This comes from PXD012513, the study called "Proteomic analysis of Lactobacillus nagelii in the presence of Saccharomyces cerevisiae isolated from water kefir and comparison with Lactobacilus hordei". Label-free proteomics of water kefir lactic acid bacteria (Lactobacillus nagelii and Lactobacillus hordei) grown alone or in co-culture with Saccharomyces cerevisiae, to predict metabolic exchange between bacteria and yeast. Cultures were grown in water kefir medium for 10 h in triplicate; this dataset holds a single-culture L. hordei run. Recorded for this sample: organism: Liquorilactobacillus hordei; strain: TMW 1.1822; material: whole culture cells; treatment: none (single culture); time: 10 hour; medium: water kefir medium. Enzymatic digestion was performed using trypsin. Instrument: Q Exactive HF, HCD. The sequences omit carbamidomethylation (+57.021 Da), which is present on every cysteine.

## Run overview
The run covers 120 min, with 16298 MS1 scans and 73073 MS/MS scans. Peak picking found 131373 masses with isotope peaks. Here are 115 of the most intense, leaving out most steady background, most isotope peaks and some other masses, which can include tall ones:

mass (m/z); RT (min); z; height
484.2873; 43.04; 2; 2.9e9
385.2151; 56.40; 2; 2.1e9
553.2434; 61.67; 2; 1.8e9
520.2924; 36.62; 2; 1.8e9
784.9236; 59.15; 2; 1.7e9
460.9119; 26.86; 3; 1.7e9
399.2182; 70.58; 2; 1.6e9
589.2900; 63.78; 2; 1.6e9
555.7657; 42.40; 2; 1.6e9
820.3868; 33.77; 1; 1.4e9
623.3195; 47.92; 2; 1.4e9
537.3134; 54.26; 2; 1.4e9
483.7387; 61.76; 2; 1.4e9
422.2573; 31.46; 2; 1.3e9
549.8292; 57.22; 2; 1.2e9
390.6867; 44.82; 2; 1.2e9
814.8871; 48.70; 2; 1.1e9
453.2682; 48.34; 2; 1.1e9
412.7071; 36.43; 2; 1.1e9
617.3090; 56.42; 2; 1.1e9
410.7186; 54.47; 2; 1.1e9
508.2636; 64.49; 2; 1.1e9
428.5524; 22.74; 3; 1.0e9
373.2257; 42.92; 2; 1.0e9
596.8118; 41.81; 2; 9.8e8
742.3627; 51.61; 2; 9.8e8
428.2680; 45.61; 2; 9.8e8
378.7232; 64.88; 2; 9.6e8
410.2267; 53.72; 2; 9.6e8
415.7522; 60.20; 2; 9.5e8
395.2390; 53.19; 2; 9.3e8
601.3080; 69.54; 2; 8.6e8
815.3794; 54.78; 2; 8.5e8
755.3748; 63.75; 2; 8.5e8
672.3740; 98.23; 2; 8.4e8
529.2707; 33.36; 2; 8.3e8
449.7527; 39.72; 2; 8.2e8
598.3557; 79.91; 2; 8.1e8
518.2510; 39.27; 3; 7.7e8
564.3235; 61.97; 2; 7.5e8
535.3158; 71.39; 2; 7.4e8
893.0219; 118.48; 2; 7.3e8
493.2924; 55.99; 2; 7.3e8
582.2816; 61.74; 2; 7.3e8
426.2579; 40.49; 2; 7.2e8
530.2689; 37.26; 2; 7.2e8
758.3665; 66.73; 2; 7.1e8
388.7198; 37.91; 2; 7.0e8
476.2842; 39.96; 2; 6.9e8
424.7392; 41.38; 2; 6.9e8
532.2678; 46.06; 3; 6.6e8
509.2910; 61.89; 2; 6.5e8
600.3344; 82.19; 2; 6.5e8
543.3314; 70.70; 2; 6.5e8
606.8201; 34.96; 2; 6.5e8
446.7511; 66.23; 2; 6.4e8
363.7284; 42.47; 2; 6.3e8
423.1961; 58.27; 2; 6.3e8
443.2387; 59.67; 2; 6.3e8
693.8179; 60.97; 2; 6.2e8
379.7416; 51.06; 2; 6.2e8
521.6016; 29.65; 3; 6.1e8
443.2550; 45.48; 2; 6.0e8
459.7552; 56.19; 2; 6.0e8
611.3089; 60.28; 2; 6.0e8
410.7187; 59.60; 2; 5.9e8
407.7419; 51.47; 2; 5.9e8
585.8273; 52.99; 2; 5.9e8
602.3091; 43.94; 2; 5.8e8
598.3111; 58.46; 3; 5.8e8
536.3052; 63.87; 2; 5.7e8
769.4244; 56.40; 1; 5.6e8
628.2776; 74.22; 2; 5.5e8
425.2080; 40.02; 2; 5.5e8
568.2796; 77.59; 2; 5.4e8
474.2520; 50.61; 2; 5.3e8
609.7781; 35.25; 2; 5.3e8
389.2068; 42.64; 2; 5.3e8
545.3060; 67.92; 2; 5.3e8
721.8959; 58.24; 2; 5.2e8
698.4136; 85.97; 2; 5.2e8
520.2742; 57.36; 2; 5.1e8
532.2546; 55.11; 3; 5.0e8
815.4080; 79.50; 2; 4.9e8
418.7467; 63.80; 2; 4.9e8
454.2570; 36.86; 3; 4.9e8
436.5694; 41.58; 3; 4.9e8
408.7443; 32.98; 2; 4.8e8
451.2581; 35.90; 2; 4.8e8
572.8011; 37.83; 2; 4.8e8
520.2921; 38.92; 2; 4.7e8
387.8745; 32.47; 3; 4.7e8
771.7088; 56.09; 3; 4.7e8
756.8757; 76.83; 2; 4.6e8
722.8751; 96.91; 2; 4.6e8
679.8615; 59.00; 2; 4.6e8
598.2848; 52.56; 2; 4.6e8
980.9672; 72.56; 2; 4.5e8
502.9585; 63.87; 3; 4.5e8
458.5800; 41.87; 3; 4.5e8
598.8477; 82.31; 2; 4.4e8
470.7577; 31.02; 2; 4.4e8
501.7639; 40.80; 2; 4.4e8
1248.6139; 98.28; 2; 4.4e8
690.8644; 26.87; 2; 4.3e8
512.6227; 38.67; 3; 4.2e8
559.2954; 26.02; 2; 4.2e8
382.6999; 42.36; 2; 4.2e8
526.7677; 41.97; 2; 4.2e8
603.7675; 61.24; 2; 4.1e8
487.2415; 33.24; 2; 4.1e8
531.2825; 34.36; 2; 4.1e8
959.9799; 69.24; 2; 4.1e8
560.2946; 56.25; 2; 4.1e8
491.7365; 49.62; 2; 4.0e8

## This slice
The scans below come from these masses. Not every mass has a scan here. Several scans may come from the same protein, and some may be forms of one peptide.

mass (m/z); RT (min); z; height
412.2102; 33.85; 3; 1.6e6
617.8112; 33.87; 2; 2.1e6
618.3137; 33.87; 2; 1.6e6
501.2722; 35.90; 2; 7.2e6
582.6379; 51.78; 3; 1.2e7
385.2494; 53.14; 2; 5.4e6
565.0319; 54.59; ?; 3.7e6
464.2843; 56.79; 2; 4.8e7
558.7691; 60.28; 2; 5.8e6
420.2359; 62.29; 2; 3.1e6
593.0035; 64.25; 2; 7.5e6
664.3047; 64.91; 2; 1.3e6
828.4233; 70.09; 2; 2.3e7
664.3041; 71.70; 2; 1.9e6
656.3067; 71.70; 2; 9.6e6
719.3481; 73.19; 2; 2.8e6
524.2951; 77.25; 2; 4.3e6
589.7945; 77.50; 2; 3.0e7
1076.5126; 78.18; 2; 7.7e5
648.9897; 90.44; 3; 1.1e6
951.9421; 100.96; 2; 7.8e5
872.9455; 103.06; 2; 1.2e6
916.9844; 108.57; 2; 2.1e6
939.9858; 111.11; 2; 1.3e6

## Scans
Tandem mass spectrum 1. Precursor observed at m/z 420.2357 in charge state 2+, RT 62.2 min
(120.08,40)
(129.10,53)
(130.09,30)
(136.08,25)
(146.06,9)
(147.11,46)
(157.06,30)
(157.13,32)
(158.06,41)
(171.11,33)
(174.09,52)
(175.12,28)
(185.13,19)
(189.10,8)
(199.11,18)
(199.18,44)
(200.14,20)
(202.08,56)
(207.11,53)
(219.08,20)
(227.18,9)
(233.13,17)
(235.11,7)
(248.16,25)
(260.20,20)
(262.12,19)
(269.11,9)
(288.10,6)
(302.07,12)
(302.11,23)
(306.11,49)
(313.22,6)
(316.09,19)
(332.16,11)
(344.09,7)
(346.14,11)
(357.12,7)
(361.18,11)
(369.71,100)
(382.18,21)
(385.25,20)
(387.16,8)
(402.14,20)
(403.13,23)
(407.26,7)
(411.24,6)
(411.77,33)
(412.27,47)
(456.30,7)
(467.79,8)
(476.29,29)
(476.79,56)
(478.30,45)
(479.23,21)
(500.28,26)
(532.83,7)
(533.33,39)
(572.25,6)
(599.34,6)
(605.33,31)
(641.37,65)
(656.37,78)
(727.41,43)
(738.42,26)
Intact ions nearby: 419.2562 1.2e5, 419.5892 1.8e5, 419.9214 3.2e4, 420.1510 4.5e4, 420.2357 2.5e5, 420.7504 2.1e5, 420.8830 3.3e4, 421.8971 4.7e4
Best hit: TPYAFIK
Confidence in the match: 99%
What each peak is: 369.71: y6²⁺, 641.37: y5, 129.10: y1-H2O, 147.11: y1, 478.30: y4, 120.08: imm F, 171.11: a2, 130.09: y1-NH3, 738.42: y6, 136.08: imm Y, 382.18: YAF internal, 479.23: PYAF internal, 260.20: y2, 199.11: b2, 332.16: PYA internal, 407.26: y3, 411.24: p-H2O²⁺
Probable co-eluting peptide: IAGVDLPR [z=2] - 175.12: y1, 185.13: b2, 385.25: y3, 500.28: y4, 656.37: y6, 727.41: y7

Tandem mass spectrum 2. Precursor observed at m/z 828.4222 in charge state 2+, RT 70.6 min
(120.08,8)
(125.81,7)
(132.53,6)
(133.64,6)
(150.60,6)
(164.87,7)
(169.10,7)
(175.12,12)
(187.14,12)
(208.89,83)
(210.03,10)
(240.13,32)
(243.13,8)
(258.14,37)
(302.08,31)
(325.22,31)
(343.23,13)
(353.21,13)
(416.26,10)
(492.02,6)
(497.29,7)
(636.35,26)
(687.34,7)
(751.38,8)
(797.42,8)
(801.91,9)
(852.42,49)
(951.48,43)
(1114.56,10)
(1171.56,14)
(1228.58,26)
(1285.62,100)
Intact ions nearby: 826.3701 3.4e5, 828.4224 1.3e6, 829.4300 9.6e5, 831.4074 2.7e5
Best hit: VGTIGGGYVTDGYIQR
Confidence in the match: 99%
What each peak is: 1285.62: y12, 852.42: y7, 951.48: y8, 258.14: b3, 240.13: b3-H2O, 636.35: y5, 1228.58: y11, 1171.56: y10, 353.21: b4-H2O, 175.12: y1, 1114.56: y9, 416.26: y3, 751.38: y6, 687.34: b8-H2O

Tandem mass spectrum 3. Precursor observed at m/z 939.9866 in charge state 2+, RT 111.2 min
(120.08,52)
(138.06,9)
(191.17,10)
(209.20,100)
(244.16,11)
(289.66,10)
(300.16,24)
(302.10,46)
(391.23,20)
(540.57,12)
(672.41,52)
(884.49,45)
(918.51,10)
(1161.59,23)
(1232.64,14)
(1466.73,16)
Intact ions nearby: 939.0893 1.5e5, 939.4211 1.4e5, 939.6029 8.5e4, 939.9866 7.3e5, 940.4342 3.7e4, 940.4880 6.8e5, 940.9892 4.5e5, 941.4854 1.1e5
Best hit: ADLISFAGGYPDPALFPK
Confidence in the match: 90%
What each peak is: 120.08: imm F, 672.41: y6, 884.49: y8, 300.16: b3, 1161.59: y11, 391.23: y3, 1466.73: y14, 1232.64: y12, 244.16: y2

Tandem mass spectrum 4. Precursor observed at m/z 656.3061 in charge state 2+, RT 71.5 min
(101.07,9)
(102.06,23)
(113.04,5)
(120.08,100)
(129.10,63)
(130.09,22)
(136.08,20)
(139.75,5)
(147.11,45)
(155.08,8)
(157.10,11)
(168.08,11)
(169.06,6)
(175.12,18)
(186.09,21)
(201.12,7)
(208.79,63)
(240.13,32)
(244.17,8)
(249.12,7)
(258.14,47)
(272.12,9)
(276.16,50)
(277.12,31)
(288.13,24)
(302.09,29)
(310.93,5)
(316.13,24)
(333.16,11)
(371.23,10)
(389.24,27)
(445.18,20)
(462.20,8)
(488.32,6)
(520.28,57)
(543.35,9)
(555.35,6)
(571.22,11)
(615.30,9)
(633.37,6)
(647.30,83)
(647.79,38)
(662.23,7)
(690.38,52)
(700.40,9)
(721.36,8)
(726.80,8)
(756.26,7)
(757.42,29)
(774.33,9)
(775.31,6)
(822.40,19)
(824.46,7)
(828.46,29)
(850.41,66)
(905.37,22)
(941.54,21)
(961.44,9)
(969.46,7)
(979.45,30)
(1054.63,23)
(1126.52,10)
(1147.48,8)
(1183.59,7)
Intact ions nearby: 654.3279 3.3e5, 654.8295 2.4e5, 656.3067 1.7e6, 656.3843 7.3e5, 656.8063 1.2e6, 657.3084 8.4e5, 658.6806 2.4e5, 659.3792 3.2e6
Best hit: QGFECGIMIEK
Confidence in the match: 99%
What each peak is: 120.08: imm F, 647.30: p-H2O²⁺, 850.41: y7, 129.10: y1-H2O, 520.28: y4, 690.38: y6, 276.16: y2, 258.14: y2-H2O, 147.11: y1, 647.79: p-NH3²⁺, 277.12: FE internal, 979.45: y8, 389.24: y3, 316.13: b3-NH3, 102.06: imm E, 905.37: b8-H2O, 130.09: y1-NH3, 186.09: b2, 445.18: b4-NH3, 168.08: b2-H2O, 333.16: b3, 371.23: y3-H2O, 1126.52: y9, 961.44: y8-H2O, 101.07: a1, 774.33: b7-H2O, 1147.48: b10-H2O, 462.20: b4, 662.23: b6-NH3, 249.12: FE-CO internal, 775.31: b7-NH3, 169.06: b2-NH3, 633.37: y5
Probable co-eluting peptide: KEILAGPDLLSR [z=2] - 175.12: y1, 488.32: y4, 555.35: b5, 700.40: y6, 757.42: y7, 828.46: y8, 941.54: y9, 1054.63: y10

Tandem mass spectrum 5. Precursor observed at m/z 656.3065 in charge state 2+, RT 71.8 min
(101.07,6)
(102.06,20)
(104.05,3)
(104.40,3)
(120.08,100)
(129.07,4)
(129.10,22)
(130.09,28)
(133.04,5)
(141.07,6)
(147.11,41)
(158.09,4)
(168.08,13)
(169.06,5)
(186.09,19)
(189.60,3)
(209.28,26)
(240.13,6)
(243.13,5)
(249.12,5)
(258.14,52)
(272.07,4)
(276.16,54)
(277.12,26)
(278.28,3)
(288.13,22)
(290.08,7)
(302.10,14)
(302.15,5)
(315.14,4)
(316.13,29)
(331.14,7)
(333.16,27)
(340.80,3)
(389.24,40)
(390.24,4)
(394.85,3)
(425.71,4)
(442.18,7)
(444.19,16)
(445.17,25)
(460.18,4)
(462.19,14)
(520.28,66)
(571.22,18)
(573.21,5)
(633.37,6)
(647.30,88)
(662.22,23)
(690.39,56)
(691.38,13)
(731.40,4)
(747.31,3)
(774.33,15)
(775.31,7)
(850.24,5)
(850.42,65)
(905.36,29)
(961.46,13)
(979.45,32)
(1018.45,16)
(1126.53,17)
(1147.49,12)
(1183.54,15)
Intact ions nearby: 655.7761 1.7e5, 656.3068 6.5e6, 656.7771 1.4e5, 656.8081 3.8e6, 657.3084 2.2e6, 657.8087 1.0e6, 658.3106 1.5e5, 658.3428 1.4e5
Same precursor as scan 4 and at about the same time. Shared peaks include that scan's y2, y3, y4, y5, y6, y7, y8 and y9.
Best hit: QGFECGIMIEK
Confidence in the match: 99%
What each peak is: 120.08: imm F, 647.30: p-H2O²⁺, 520.28: y4, 850.42: y7, 690.39: y6, 276.16: y2, 258.14: y2-H2O, 147.11: y1, 389.24: y3, 979.45: y8, 316.13: b3-NH3, 130.09: y1-NH3, 333.16: b3, 277.12: FE internal, 445.17: b4-NH3, 662.22: b6-NH3, 129.10: y1-H2O, 102.06: imm E, 186.09: b2, 1126.53: y9, 444.19: b4-H2O, 1018.45: b9-H2O, 1183.54: y10, 774.33: b7-H2O, 462.19: b4, 168.08: b2-H2O, 1147.49: b10-H2O, 331.14: CGI internal, 290.08: EC internal, 775.31: b7-NH3, 633.37: y5, 101.07: a1, 249.12: FE-CO internal, 302.15: GIM internal, 169.06: b2-NH3, 133.04: imm C(cam), 243.13: IE internal, 460.18: ECGI internal, 425.71: y7²⁺, 158.09: a2, 315.14: b3-H2O, 272.07: EC-H2O internal, 104.05: imm M

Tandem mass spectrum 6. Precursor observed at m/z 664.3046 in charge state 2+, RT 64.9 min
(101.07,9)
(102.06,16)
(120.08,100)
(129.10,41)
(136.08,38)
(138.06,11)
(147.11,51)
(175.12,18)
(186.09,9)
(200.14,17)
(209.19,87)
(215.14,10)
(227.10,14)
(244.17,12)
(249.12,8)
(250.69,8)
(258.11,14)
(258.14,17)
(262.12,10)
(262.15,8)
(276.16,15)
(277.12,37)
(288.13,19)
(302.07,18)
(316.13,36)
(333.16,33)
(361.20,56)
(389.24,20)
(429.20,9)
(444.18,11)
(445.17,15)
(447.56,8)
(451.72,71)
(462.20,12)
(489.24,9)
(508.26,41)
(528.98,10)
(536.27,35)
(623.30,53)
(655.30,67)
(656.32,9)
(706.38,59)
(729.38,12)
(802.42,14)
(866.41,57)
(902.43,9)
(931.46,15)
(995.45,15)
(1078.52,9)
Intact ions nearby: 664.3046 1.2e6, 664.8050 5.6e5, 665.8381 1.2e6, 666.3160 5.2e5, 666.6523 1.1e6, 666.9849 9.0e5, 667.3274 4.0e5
Relative to scan 5, this peptide measures about 16.00 Da heavier. Shared peaks include scan 5's b2, b3, b4, y1, y2 and y3. Moved by the same mass: scan 5's y4 to 536.27, y6 to 706.38, y7 to 866.41, y8 to 995.45.
Best hit: QGFECGIM[Oxidation]IEK
Confidence in the match: 99%
What each peak is: 120.08: imm F, 655.30: p-H2O²⁺, 706.38: y6, 866.41: y7, 147.11: y1, 129.10: y1-H2O, 277.12: FE internal, 316.13: b3-NH3, 536.27: y4, 333.16: b3, 389.24: y3, 258.14: y2-H2O, 102.06: imm E, 445.17: b4-NH3, 931.46: y8-CH4SO, 276.16: y2, 995.45: y8, 802.42: y7-CH4SO, 462.20: b4, 444.18: b4-H2O, 186.09: b2, 101.07: a1, 249.12: FE-CO internal

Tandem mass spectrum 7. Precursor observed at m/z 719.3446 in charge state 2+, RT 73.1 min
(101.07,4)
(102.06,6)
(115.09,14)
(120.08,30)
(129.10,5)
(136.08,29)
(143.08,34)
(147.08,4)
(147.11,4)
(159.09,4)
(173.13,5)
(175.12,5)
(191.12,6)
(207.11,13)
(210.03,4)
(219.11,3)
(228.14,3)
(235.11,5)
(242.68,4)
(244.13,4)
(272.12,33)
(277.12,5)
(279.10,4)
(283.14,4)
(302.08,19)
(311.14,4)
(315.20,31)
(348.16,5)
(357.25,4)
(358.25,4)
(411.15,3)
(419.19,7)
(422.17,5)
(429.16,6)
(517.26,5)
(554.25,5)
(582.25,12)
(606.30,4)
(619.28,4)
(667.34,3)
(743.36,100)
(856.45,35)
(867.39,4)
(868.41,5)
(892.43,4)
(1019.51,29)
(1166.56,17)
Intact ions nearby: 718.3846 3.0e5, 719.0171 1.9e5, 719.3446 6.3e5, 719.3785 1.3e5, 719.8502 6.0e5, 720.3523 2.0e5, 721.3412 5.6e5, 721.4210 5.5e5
Best hit: AAEFYLPESDPAK
Confidence in the match: 99%
What each peak is: 743.36: y7, 856.45: y8, 143.08: b2, 272.12: b3, 315.20: y3, 120.08: imm F, 136.08: imm Y, 1019.51: y9, 1166.56: y10, 115.09: a2, 582.25: b5, 419.19: b4, 429.16: PESD internal, 102.06: imm E, 348.16: AEF internal, 129.10: y1-H2O, 517.26: y5, 277.12: EF internal, 311.14: FY internal, 147.11: y1, 283.14: FY-CO internal, 244.13: a3

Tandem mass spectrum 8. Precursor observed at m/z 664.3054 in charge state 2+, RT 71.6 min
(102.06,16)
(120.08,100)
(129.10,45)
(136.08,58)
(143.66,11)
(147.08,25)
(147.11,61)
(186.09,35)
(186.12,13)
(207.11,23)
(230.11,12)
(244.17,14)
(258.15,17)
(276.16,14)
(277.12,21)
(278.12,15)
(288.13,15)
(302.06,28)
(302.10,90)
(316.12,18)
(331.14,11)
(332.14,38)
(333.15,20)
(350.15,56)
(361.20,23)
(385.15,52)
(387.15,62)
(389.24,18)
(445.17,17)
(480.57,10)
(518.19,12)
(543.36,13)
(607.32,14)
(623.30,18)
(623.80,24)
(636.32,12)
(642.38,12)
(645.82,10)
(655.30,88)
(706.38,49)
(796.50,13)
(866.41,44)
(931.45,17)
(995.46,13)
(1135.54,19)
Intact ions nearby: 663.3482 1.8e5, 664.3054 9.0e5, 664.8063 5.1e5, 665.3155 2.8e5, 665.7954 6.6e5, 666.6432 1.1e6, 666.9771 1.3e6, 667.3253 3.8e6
Same precursor as scan 6, but 7 min later. Recurring here: scan 6's b2, b3, y1, y2, y3, y6, y7 and y8.
Best hit: QGFECGIM[Oxidation]IEK
Confidence in the match: 99%
What each peak is: 120.08: imm F, 655.30: p-H2O²⁺, 147.11: y1, 706.38: y6, 129.10: y1-H2O, 866.41: y7, 186.09: b2, 333.15: b3, 1135.54: y10-CH4SO, 389.24: y3, 445.17: b4-NH3, 258.15: y2-H2O, 102.06: imm E, 276.16: y2, 995.46: y8, 642.38: y6-CH4SO, 331.14: CGI internal

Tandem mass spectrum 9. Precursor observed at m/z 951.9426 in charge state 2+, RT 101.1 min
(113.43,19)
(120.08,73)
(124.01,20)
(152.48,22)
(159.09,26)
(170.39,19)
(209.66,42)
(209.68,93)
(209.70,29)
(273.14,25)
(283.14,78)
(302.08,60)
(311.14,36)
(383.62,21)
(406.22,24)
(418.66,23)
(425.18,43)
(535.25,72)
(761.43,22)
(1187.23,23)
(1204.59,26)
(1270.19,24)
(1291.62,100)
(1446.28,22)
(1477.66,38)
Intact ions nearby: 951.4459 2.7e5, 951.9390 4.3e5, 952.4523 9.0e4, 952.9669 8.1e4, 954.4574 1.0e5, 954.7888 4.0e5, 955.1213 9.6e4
Best hit: FYNWSNDDVLLEQMK as its M+1 isotope
Confidence in the match: 99%
What each peak is: 1291.62: y11, 283.14: a2, 120.08: imm F, 535.25: y4, 425.18: b3, 311.14: b2, 1204.59: y10, 159.09: imm W, 406.22: y3, 761.43: y6

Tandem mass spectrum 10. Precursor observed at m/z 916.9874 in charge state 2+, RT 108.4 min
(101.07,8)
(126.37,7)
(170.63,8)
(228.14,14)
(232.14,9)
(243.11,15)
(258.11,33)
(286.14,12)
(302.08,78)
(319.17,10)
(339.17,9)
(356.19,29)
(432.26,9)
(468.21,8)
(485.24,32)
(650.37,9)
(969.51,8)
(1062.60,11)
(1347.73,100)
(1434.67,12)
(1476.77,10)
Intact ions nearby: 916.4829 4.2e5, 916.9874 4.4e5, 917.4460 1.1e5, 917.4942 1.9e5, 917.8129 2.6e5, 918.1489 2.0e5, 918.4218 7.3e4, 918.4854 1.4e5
Best hit: INQEPTSLDALFALSGR as its M+1 isotope
Confidence in the match: 99%
What each peak is: 1347.73: y13, 258.11: QE internal, 485.24: b4, 356.19: b3, 243.11: NQ internal, 228.14: b2, 286.14: PTS internal, 1062.60: y10, 319.17: y3, 1476.77: y14, 432.26: y4, 232.14: y2, 650.37: y6, 339.17: b3-NH3, 101.07: imm Q, 468.21: b4-NH3

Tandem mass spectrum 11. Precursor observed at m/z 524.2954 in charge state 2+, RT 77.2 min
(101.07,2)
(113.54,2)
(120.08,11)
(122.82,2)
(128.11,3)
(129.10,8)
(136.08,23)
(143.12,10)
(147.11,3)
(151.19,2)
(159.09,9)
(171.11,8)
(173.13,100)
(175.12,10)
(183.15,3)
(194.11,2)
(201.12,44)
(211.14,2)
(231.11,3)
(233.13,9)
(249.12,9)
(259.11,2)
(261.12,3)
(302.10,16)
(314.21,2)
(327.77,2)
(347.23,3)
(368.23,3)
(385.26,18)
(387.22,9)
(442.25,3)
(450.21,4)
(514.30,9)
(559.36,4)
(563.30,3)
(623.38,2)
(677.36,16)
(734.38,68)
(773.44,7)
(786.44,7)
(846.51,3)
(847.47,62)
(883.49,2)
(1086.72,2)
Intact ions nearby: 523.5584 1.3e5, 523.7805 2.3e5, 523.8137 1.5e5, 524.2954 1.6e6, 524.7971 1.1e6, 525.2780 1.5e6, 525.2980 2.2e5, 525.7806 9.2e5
Best hit: SILGYEPLR
Confidence in the match: 99%
What each peak is: 173.13: a2, 734.38: y6, 847.47: y7, 201.12: b2, 136.08: imm Y, 385.26: y3, 677.36: y5, 175.12: y1, 143.12: LG-CO internal, 514.30: y4, 171.11: LG internal, 368.23: y3-NH3, 183.15: PL-CO internal, 211.14: PL internal, 314.21: b3

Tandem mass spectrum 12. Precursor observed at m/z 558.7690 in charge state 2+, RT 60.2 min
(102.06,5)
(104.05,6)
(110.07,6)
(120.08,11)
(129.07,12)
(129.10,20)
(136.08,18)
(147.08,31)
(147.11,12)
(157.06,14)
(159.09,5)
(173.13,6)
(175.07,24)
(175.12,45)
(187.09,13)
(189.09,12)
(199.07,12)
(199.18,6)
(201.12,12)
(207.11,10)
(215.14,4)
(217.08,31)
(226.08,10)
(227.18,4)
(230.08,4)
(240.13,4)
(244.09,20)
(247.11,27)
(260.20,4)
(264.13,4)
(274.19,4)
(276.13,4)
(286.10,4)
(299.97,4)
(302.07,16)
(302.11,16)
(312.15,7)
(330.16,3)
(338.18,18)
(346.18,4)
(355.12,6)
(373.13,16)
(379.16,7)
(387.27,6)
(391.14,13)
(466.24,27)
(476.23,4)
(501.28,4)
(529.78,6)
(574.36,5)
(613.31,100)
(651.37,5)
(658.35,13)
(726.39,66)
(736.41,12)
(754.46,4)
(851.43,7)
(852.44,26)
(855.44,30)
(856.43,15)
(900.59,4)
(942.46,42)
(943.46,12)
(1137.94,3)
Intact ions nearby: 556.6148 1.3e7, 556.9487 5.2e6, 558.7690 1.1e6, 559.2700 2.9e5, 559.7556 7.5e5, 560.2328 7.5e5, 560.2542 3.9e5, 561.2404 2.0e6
Best hit: SSSEIFQYR
Confidence in the match: 99%
What each peak is: 613.31: y4, 726.39: y5, 175.12: y1, 942.46: y7, 217.08: SE internal, 147.08: a2, 855.44: y6, 466.24: y3, 175.07: b2, 244.09: b3-H2O, 136.08: imm Y, 338.18: y2, 373.13: b4-H2O, 157.06: b2-H2O, 391.14: b4, 189.09: SE-CO internal, 199.07: SE-H2O internal, 120.08: imm F, 102.06: imm E, 276.13: FQ internal

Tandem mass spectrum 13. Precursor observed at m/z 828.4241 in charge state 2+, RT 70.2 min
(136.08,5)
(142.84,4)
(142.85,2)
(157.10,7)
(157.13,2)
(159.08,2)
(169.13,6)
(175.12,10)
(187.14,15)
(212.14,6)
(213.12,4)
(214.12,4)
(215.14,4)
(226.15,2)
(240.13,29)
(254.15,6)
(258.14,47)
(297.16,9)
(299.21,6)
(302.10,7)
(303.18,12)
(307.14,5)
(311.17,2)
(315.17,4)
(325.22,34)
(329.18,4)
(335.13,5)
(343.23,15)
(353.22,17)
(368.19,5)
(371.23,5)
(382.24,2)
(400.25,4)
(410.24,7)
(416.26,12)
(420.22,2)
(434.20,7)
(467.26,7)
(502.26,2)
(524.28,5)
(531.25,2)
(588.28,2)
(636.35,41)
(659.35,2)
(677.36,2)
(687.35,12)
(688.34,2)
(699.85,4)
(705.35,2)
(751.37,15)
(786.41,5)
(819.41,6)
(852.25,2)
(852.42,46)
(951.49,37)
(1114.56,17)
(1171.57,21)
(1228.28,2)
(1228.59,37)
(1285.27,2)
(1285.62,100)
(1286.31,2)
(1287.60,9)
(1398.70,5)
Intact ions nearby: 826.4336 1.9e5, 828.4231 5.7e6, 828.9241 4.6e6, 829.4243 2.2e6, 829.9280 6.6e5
Same precursor as scan 2 and at about the same time. Shared peaks include scan 2's y5, y6, y7, y8, y9, y10, y11 and y12.
Best hit: VGTIGGGYVTDGYIQR
Confidence in the match: 99%
What each peak is: 1285.62: y12, 258.14: b3, 852.42: y7, 636.35: y5, 951.49: y8, 1228.59: y11, 240.13: b3-H2O, 1171.57: y10, 353.22: b4-H2O, 1114.56: y9, 343.23: a4, 187.14: TI-CO internal, 751.37: y6, 416.26: y3, 687.35: b8-H2O, 303.18: y2, 175.12: y1, 410.24: b5-H2O, 157.10: b2, 467.26: b6-H2O, 819.41: p-H2O²⁺, 136.08: imm Y, 335.13: GGGY internal, 786.41: b9-H2O, 1398.70: y13, 524.28: b7-H2O, 371.23: b4, 699.85: y13²⁺, 215.14: TI internal, 329.18: GTIG internal, 159.08: GT internal, 677.36: a8, 705.35: b8

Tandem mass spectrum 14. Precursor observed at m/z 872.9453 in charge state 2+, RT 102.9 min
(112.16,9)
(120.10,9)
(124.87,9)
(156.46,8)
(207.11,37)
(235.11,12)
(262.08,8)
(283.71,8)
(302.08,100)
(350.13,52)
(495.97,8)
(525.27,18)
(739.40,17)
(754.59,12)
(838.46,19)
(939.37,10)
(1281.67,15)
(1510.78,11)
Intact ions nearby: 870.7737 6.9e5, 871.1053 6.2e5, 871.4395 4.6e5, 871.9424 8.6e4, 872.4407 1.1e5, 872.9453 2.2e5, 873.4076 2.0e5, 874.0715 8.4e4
Best hit: SFDLTENVVTLGSFSK as its M+1 isotope
Confidence in the match: 90%
What each peak is: 350.13: b3, 207.11: a2, 838.46: y8, 525.27: y5, 739.40: y7, 1281.67: y12, 235.11: b2

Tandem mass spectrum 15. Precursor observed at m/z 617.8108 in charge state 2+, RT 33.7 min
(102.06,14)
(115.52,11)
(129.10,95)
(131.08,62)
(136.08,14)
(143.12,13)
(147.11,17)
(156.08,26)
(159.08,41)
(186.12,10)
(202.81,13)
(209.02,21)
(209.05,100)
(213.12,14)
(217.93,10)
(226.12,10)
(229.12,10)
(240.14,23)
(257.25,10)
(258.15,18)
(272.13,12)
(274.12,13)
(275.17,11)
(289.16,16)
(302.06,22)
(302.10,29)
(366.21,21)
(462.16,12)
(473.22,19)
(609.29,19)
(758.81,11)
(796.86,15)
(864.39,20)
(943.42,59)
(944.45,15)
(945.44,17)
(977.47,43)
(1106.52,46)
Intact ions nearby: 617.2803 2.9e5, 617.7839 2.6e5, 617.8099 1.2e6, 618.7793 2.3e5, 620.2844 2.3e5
Best hit: KELNNAFENR
Confidence in the match: 90%
What each peak is: 1106.52: y9, 977.47: y8, 240.14: b2-H2O, 864.39: y7, 609.29: p-NH3²⁺, 258.15: b2, 289.16: y2, 102.06: imm E, 272.13: y2-NH3

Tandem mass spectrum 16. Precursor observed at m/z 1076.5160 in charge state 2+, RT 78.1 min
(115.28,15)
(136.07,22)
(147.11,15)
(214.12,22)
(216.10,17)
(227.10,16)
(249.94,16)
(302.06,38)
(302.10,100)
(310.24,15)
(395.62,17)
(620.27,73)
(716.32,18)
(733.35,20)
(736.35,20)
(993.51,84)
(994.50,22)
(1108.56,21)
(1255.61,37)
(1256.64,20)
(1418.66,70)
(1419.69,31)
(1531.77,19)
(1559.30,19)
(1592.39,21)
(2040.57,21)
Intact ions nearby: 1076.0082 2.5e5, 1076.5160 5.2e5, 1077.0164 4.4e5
Best hit: DAGYNVIYFDGPGQGHALEK as its M+1 isotope
Confidence in the match: 90%
What each peak is: 993.51: y10, 620.27: b6, 1418.66: y13, 1255.61: y12, 214.12: NV internal, 136.07: imm Y, 1108.56: y11, 733.35: b7, 1531.77: y14, 716.32: b7-NH3, 216.10: a3, 147.11: y1

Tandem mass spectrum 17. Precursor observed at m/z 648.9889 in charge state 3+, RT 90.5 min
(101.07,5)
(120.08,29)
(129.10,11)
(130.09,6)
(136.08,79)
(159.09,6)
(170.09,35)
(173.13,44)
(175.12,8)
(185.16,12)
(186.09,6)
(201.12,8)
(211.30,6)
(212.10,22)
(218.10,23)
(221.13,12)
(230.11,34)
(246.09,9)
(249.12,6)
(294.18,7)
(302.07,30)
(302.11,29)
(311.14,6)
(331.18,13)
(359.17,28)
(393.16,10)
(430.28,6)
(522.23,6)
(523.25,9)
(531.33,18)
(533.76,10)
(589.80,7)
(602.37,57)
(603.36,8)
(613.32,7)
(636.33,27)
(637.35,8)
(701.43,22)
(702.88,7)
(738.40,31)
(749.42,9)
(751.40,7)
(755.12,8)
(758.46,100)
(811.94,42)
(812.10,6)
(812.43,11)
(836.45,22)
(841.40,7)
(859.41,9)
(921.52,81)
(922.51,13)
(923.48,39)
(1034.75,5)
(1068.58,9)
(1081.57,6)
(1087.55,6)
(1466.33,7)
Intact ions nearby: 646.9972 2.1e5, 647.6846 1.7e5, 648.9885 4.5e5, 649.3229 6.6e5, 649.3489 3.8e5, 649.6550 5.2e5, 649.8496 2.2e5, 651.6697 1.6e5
Best hit: SLDKADQTYSSLINDFK
Confidence in the match: 99%
What each peak is: 136.08: imm Y, 173.13: a2, 923.48: y8, 120.08: imm F, 636.33: y5, 836.45: y7, 129.10: y1-H2O, 749.42: y6, 523.25: y4, 859.41: b8, 201.12: b2, 294.18: y2, 841.40: b8-H2O, 130.09: y1-NH3, 101.07: imm Q

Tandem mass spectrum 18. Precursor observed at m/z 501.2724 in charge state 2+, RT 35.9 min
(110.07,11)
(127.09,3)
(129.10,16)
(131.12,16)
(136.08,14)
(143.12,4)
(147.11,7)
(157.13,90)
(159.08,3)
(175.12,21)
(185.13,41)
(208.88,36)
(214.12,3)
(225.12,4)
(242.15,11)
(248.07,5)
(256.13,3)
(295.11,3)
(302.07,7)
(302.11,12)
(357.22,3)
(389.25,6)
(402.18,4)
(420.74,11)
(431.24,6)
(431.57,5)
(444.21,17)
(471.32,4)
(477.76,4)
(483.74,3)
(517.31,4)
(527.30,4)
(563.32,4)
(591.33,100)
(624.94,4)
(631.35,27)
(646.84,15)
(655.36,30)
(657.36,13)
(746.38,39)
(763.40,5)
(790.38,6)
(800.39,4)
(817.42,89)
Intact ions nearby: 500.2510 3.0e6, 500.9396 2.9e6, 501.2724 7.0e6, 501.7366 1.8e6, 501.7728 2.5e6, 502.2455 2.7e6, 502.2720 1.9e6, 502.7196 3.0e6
Best hit: ALADNQTLR
Confidence in the match: 99%
What each peak is: 157.13: a2, 817.42: y7, 185.13: b2, 746.38: y6, 631.35: y5, 175.12: y1, 389.25: y3, 517.31: y4, 800.39: y7-NH3

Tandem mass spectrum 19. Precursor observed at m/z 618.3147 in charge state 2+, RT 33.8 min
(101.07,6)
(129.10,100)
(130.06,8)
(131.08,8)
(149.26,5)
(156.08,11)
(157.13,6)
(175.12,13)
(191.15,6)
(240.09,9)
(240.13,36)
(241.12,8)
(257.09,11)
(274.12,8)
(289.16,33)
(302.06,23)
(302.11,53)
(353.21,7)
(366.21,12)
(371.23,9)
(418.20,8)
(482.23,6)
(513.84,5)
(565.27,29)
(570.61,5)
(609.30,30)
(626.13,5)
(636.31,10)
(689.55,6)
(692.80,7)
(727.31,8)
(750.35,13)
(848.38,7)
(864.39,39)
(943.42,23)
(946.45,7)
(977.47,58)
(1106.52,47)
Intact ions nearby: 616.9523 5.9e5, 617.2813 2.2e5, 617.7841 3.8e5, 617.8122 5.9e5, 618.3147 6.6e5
Best hit: KELNNAFENR as its M+1 isotope
Confidence in the match: 99%
What each peak is: 977.47: y8, 1106.52: y9, 864.39: y7, 240.13: b2-H2O, 289.16: y2, 609.30: p-NH3²⁺, 565.27: y4, 750.35: y6, 175.12: y1, 636.31: y5, 371.23: b3, 241.12: b2-NH3, 418.20: y3, 946.45: b8, 353.21: b3-H2O

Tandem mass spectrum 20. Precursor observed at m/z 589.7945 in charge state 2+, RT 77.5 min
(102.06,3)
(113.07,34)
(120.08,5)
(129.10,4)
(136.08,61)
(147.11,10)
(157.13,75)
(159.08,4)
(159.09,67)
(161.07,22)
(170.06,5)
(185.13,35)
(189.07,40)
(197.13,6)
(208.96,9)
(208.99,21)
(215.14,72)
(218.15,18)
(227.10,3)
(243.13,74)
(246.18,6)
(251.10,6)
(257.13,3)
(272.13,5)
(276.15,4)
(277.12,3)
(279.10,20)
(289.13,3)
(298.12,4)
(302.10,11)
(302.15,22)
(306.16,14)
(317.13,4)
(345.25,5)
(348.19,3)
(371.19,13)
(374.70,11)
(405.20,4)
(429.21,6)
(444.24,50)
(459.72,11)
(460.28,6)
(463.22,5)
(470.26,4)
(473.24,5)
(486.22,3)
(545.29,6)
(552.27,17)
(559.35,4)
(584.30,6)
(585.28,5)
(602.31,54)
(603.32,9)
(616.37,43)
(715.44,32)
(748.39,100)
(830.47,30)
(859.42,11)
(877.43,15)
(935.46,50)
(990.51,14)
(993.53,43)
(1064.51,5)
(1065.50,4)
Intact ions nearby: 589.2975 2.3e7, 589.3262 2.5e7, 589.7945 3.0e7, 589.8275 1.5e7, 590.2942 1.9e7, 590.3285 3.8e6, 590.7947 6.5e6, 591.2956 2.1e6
Best hit: GMLEPVFEEK
Confidence in the match: 90%
What each peak is: 748.39: y6, 189.07: b2, 302.15: b3, 161.07: a2, 552.27: y4, 877.43: y7, 990.51: y8, 374.70: y6²⁺, 859.42: y7-H2O, 147.11: y1, 473.24: EPVF internal, 120.08: imm F, 276.15: y2, 129.10: y1-H2O, 405.20: y3, 102.06: imm E
Probable co-eluting peptide: ALYDVGVDVVK [z=2] - 185.13: b2, 246.18: y2, 345.25: y3, 348.19: b3, 463.22: b4, 559.35: y5, 616.37: y6, 715.44: y7, 830.47: y8, 993.53: y9

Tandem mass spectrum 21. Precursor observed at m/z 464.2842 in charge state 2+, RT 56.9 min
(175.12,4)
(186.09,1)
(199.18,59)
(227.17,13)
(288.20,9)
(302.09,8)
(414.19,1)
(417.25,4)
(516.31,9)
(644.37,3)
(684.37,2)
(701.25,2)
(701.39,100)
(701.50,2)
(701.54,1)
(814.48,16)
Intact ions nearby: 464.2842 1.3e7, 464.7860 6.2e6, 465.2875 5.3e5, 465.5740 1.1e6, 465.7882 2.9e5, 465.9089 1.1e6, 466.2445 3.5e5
Best hit: IIGQVEIR
Confidence in the match: 99%
What each peak is: 701.39: y6, 199.18: a2, 814.48: y7, 227.17: b2, 288.20: y2, 516.31: y4, 175.12: y1, 417.25: y3, 644.37: y5, 684.37: y6-NH3, 414.19: GQVE internal, 186.09: GQ internal

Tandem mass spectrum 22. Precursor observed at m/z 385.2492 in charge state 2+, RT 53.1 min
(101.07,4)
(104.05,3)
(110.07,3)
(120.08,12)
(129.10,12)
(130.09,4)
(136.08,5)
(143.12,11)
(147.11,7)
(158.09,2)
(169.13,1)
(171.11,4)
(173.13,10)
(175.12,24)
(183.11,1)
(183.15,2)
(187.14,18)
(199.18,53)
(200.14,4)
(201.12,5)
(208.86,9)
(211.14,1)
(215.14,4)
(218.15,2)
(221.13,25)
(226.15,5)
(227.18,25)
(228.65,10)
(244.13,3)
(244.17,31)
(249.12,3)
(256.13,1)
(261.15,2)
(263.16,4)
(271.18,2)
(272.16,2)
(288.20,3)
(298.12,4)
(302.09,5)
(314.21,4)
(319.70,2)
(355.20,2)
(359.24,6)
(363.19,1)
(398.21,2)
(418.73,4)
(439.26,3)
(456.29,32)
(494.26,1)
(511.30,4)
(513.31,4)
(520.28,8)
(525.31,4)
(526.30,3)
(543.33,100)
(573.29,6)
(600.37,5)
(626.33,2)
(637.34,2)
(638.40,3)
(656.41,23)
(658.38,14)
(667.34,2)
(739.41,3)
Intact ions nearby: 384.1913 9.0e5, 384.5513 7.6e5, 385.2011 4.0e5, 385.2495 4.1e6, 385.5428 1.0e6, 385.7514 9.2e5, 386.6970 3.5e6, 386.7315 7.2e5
Best hit: ILSPALR
Confidence in the match: 99%
What each peak is: 543.33: y5, 199.18: a2, 456.29: y4, 227.18: b2, 175.12: y1, 656.41: y6, 173.13: LS-CO internal, 228.65: y4²⁺, 359.24: y3, 201.12: LS internal, 263.16: y5-H2O²⁺, 525.31: y5-H2O, 314.21: b3, 288.20: y2, 638.40: y6-H2O, 526.30: y5-NH3, 439.26: y4-NH3, 272.16: y5²⁺, 319.70: y6-H2O²⁺, 158.09: y1-NH3, 271.18: y2-NH3, 256.13: SPA internal, 183.11: LS-H2O internal
Probable co-eluting peptide: TLTPLDIHNK [z=3] - 147.11: y1, 215.14: b2, 261.15: y2, 398.21: y3, 511.30: y4, 626.33: y5, 739.41: y6

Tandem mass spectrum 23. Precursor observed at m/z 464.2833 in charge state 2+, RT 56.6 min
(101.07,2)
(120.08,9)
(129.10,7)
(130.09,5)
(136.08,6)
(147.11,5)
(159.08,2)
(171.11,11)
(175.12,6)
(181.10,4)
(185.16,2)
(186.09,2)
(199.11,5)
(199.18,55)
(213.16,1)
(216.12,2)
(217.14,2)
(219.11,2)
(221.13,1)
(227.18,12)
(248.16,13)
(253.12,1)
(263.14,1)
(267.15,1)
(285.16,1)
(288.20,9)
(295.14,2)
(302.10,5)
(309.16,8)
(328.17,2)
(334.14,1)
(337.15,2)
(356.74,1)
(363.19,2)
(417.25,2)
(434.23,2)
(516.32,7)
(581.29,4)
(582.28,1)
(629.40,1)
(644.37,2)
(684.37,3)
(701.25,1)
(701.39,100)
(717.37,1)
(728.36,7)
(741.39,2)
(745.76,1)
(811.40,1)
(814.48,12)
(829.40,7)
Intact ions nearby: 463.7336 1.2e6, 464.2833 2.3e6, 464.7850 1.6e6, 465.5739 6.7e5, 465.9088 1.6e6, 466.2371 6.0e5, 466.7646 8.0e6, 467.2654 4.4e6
The same precursor as scan 21 and at about the same time. The peaks in common include that scan's b2, y1, y2, y3, y4, y5, y6 and y7.
Best hit: IIGQVEIR
Confidence in the match: 99%
What each peak is: 701.39: y6, 199.18: a2, 227.18: b2, 814.48: y7, 171.11: IG internal, 288.20: y2, 516.32: y4, 175.12: y1, 684.37: y6-NH3, 644.37: y5, 417.25: y3, 101.07: imm Q, 186.09: GQ internal, 285.16: GQV internal

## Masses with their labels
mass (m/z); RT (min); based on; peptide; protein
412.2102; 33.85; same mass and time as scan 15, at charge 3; KELNNAFENR; Aspartate aminotransferase (A0A3S6QNY5)
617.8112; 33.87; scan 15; KELNNAFENR; Aspartate aminotransferase (A0A3S6QNY5)
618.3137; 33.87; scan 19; KELNNAFENR as its M+1 isotope; Aspartate aminotransferase (A0A3S6QNY5)
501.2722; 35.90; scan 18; ALADNQTLR; Alpha/beta hydrolase (A0A3S6QT54)
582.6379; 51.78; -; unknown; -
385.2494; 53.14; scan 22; ILSPALR; Aspartate aminotransferase (A0A3S6QNY5)
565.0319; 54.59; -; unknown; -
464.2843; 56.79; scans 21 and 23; IIGQVEIR; infB
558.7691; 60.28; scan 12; SSSEIFQYR; Aspartate aminotransferase (A0A3S6QNY5)
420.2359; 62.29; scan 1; TPYAFIK; Alpha/beta hydrolase (A0A3S6QT54)
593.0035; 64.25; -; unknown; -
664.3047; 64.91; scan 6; QGFECGIM[Oxidation]IEK; infB
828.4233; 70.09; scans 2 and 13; VGTIGGGYVTDGYIQR; infB
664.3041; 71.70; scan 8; QGFECGIM[Oxidation]IEK; infB
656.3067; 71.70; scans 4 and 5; QGFECGIMIEK; infB
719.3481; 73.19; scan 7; AAEFYLPESDPAK; Alpha/beta hydrolase (A0A3S6QT54)
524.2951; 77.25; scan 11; SILGYEPLR; Aspartate aminotransferase (A0A3S6QNY5)
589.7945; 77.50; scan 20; GMLEPVFEEK; infB
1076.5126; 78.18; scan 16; DAGYNVIYFDGPGQGHALEK as its M+1 isotope; Alpha/beta hydrolase (A0A3S6QT54)
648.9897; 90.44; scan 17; SLDKADQTYSSLINDFK; Alpha/beta hydrolase (A0A3S6QT54)
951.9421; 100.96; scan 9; FYNWSNDDVLLEQMK as its M+1 isotope; Alpha/beta hydrolase (A0A3S6QT54)
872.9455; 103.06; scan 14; SFDLTENVVTLGSFSK as its M+1 isotope; Aspartate aminotransferase (A0A3S6QNY5)
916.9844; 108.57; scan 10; INQEPTSLDALFALSGR as its M+1 isotope; Aspartate aminotransferase (A0A3S6QNY5)
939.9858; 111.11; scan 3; ADLISFAGGYPDPALFPK; Aspartate aminotransferase (A0A3S6QNY5)

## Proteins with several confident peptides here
- Scans 1, 7, 9, 16, 17 and 18: 6 peptides of Alpha/beta hydrolase (BSQ49_04170, A0A3S6QT54, Liquorilactobacillus hordei). These scans cover residues 30-61, 67-75, 82-94, 162-181 and 298-304 of its 386 residues.
- Scans 2, 4, 5, 6, 8, 13, 20, 21 and 23: 4 peptides of Translation initiation factor IF-2 (infB, A0A3S6QUA8, Liquorilactobacillus hordei). These scans cover residues 687-704, 712-727 and 760-770 of its 791 residues.
- Scans 3, 10, 11, 12, 14, 15, 19 and 22: 7 peptides of Aspartate aminotransferase (BSQ49_03510, A0A3S6QNY5, Liquorilactobacillus hordei). These scans cover residues 9-53, 57-74 and 219-241 of its 394 residues.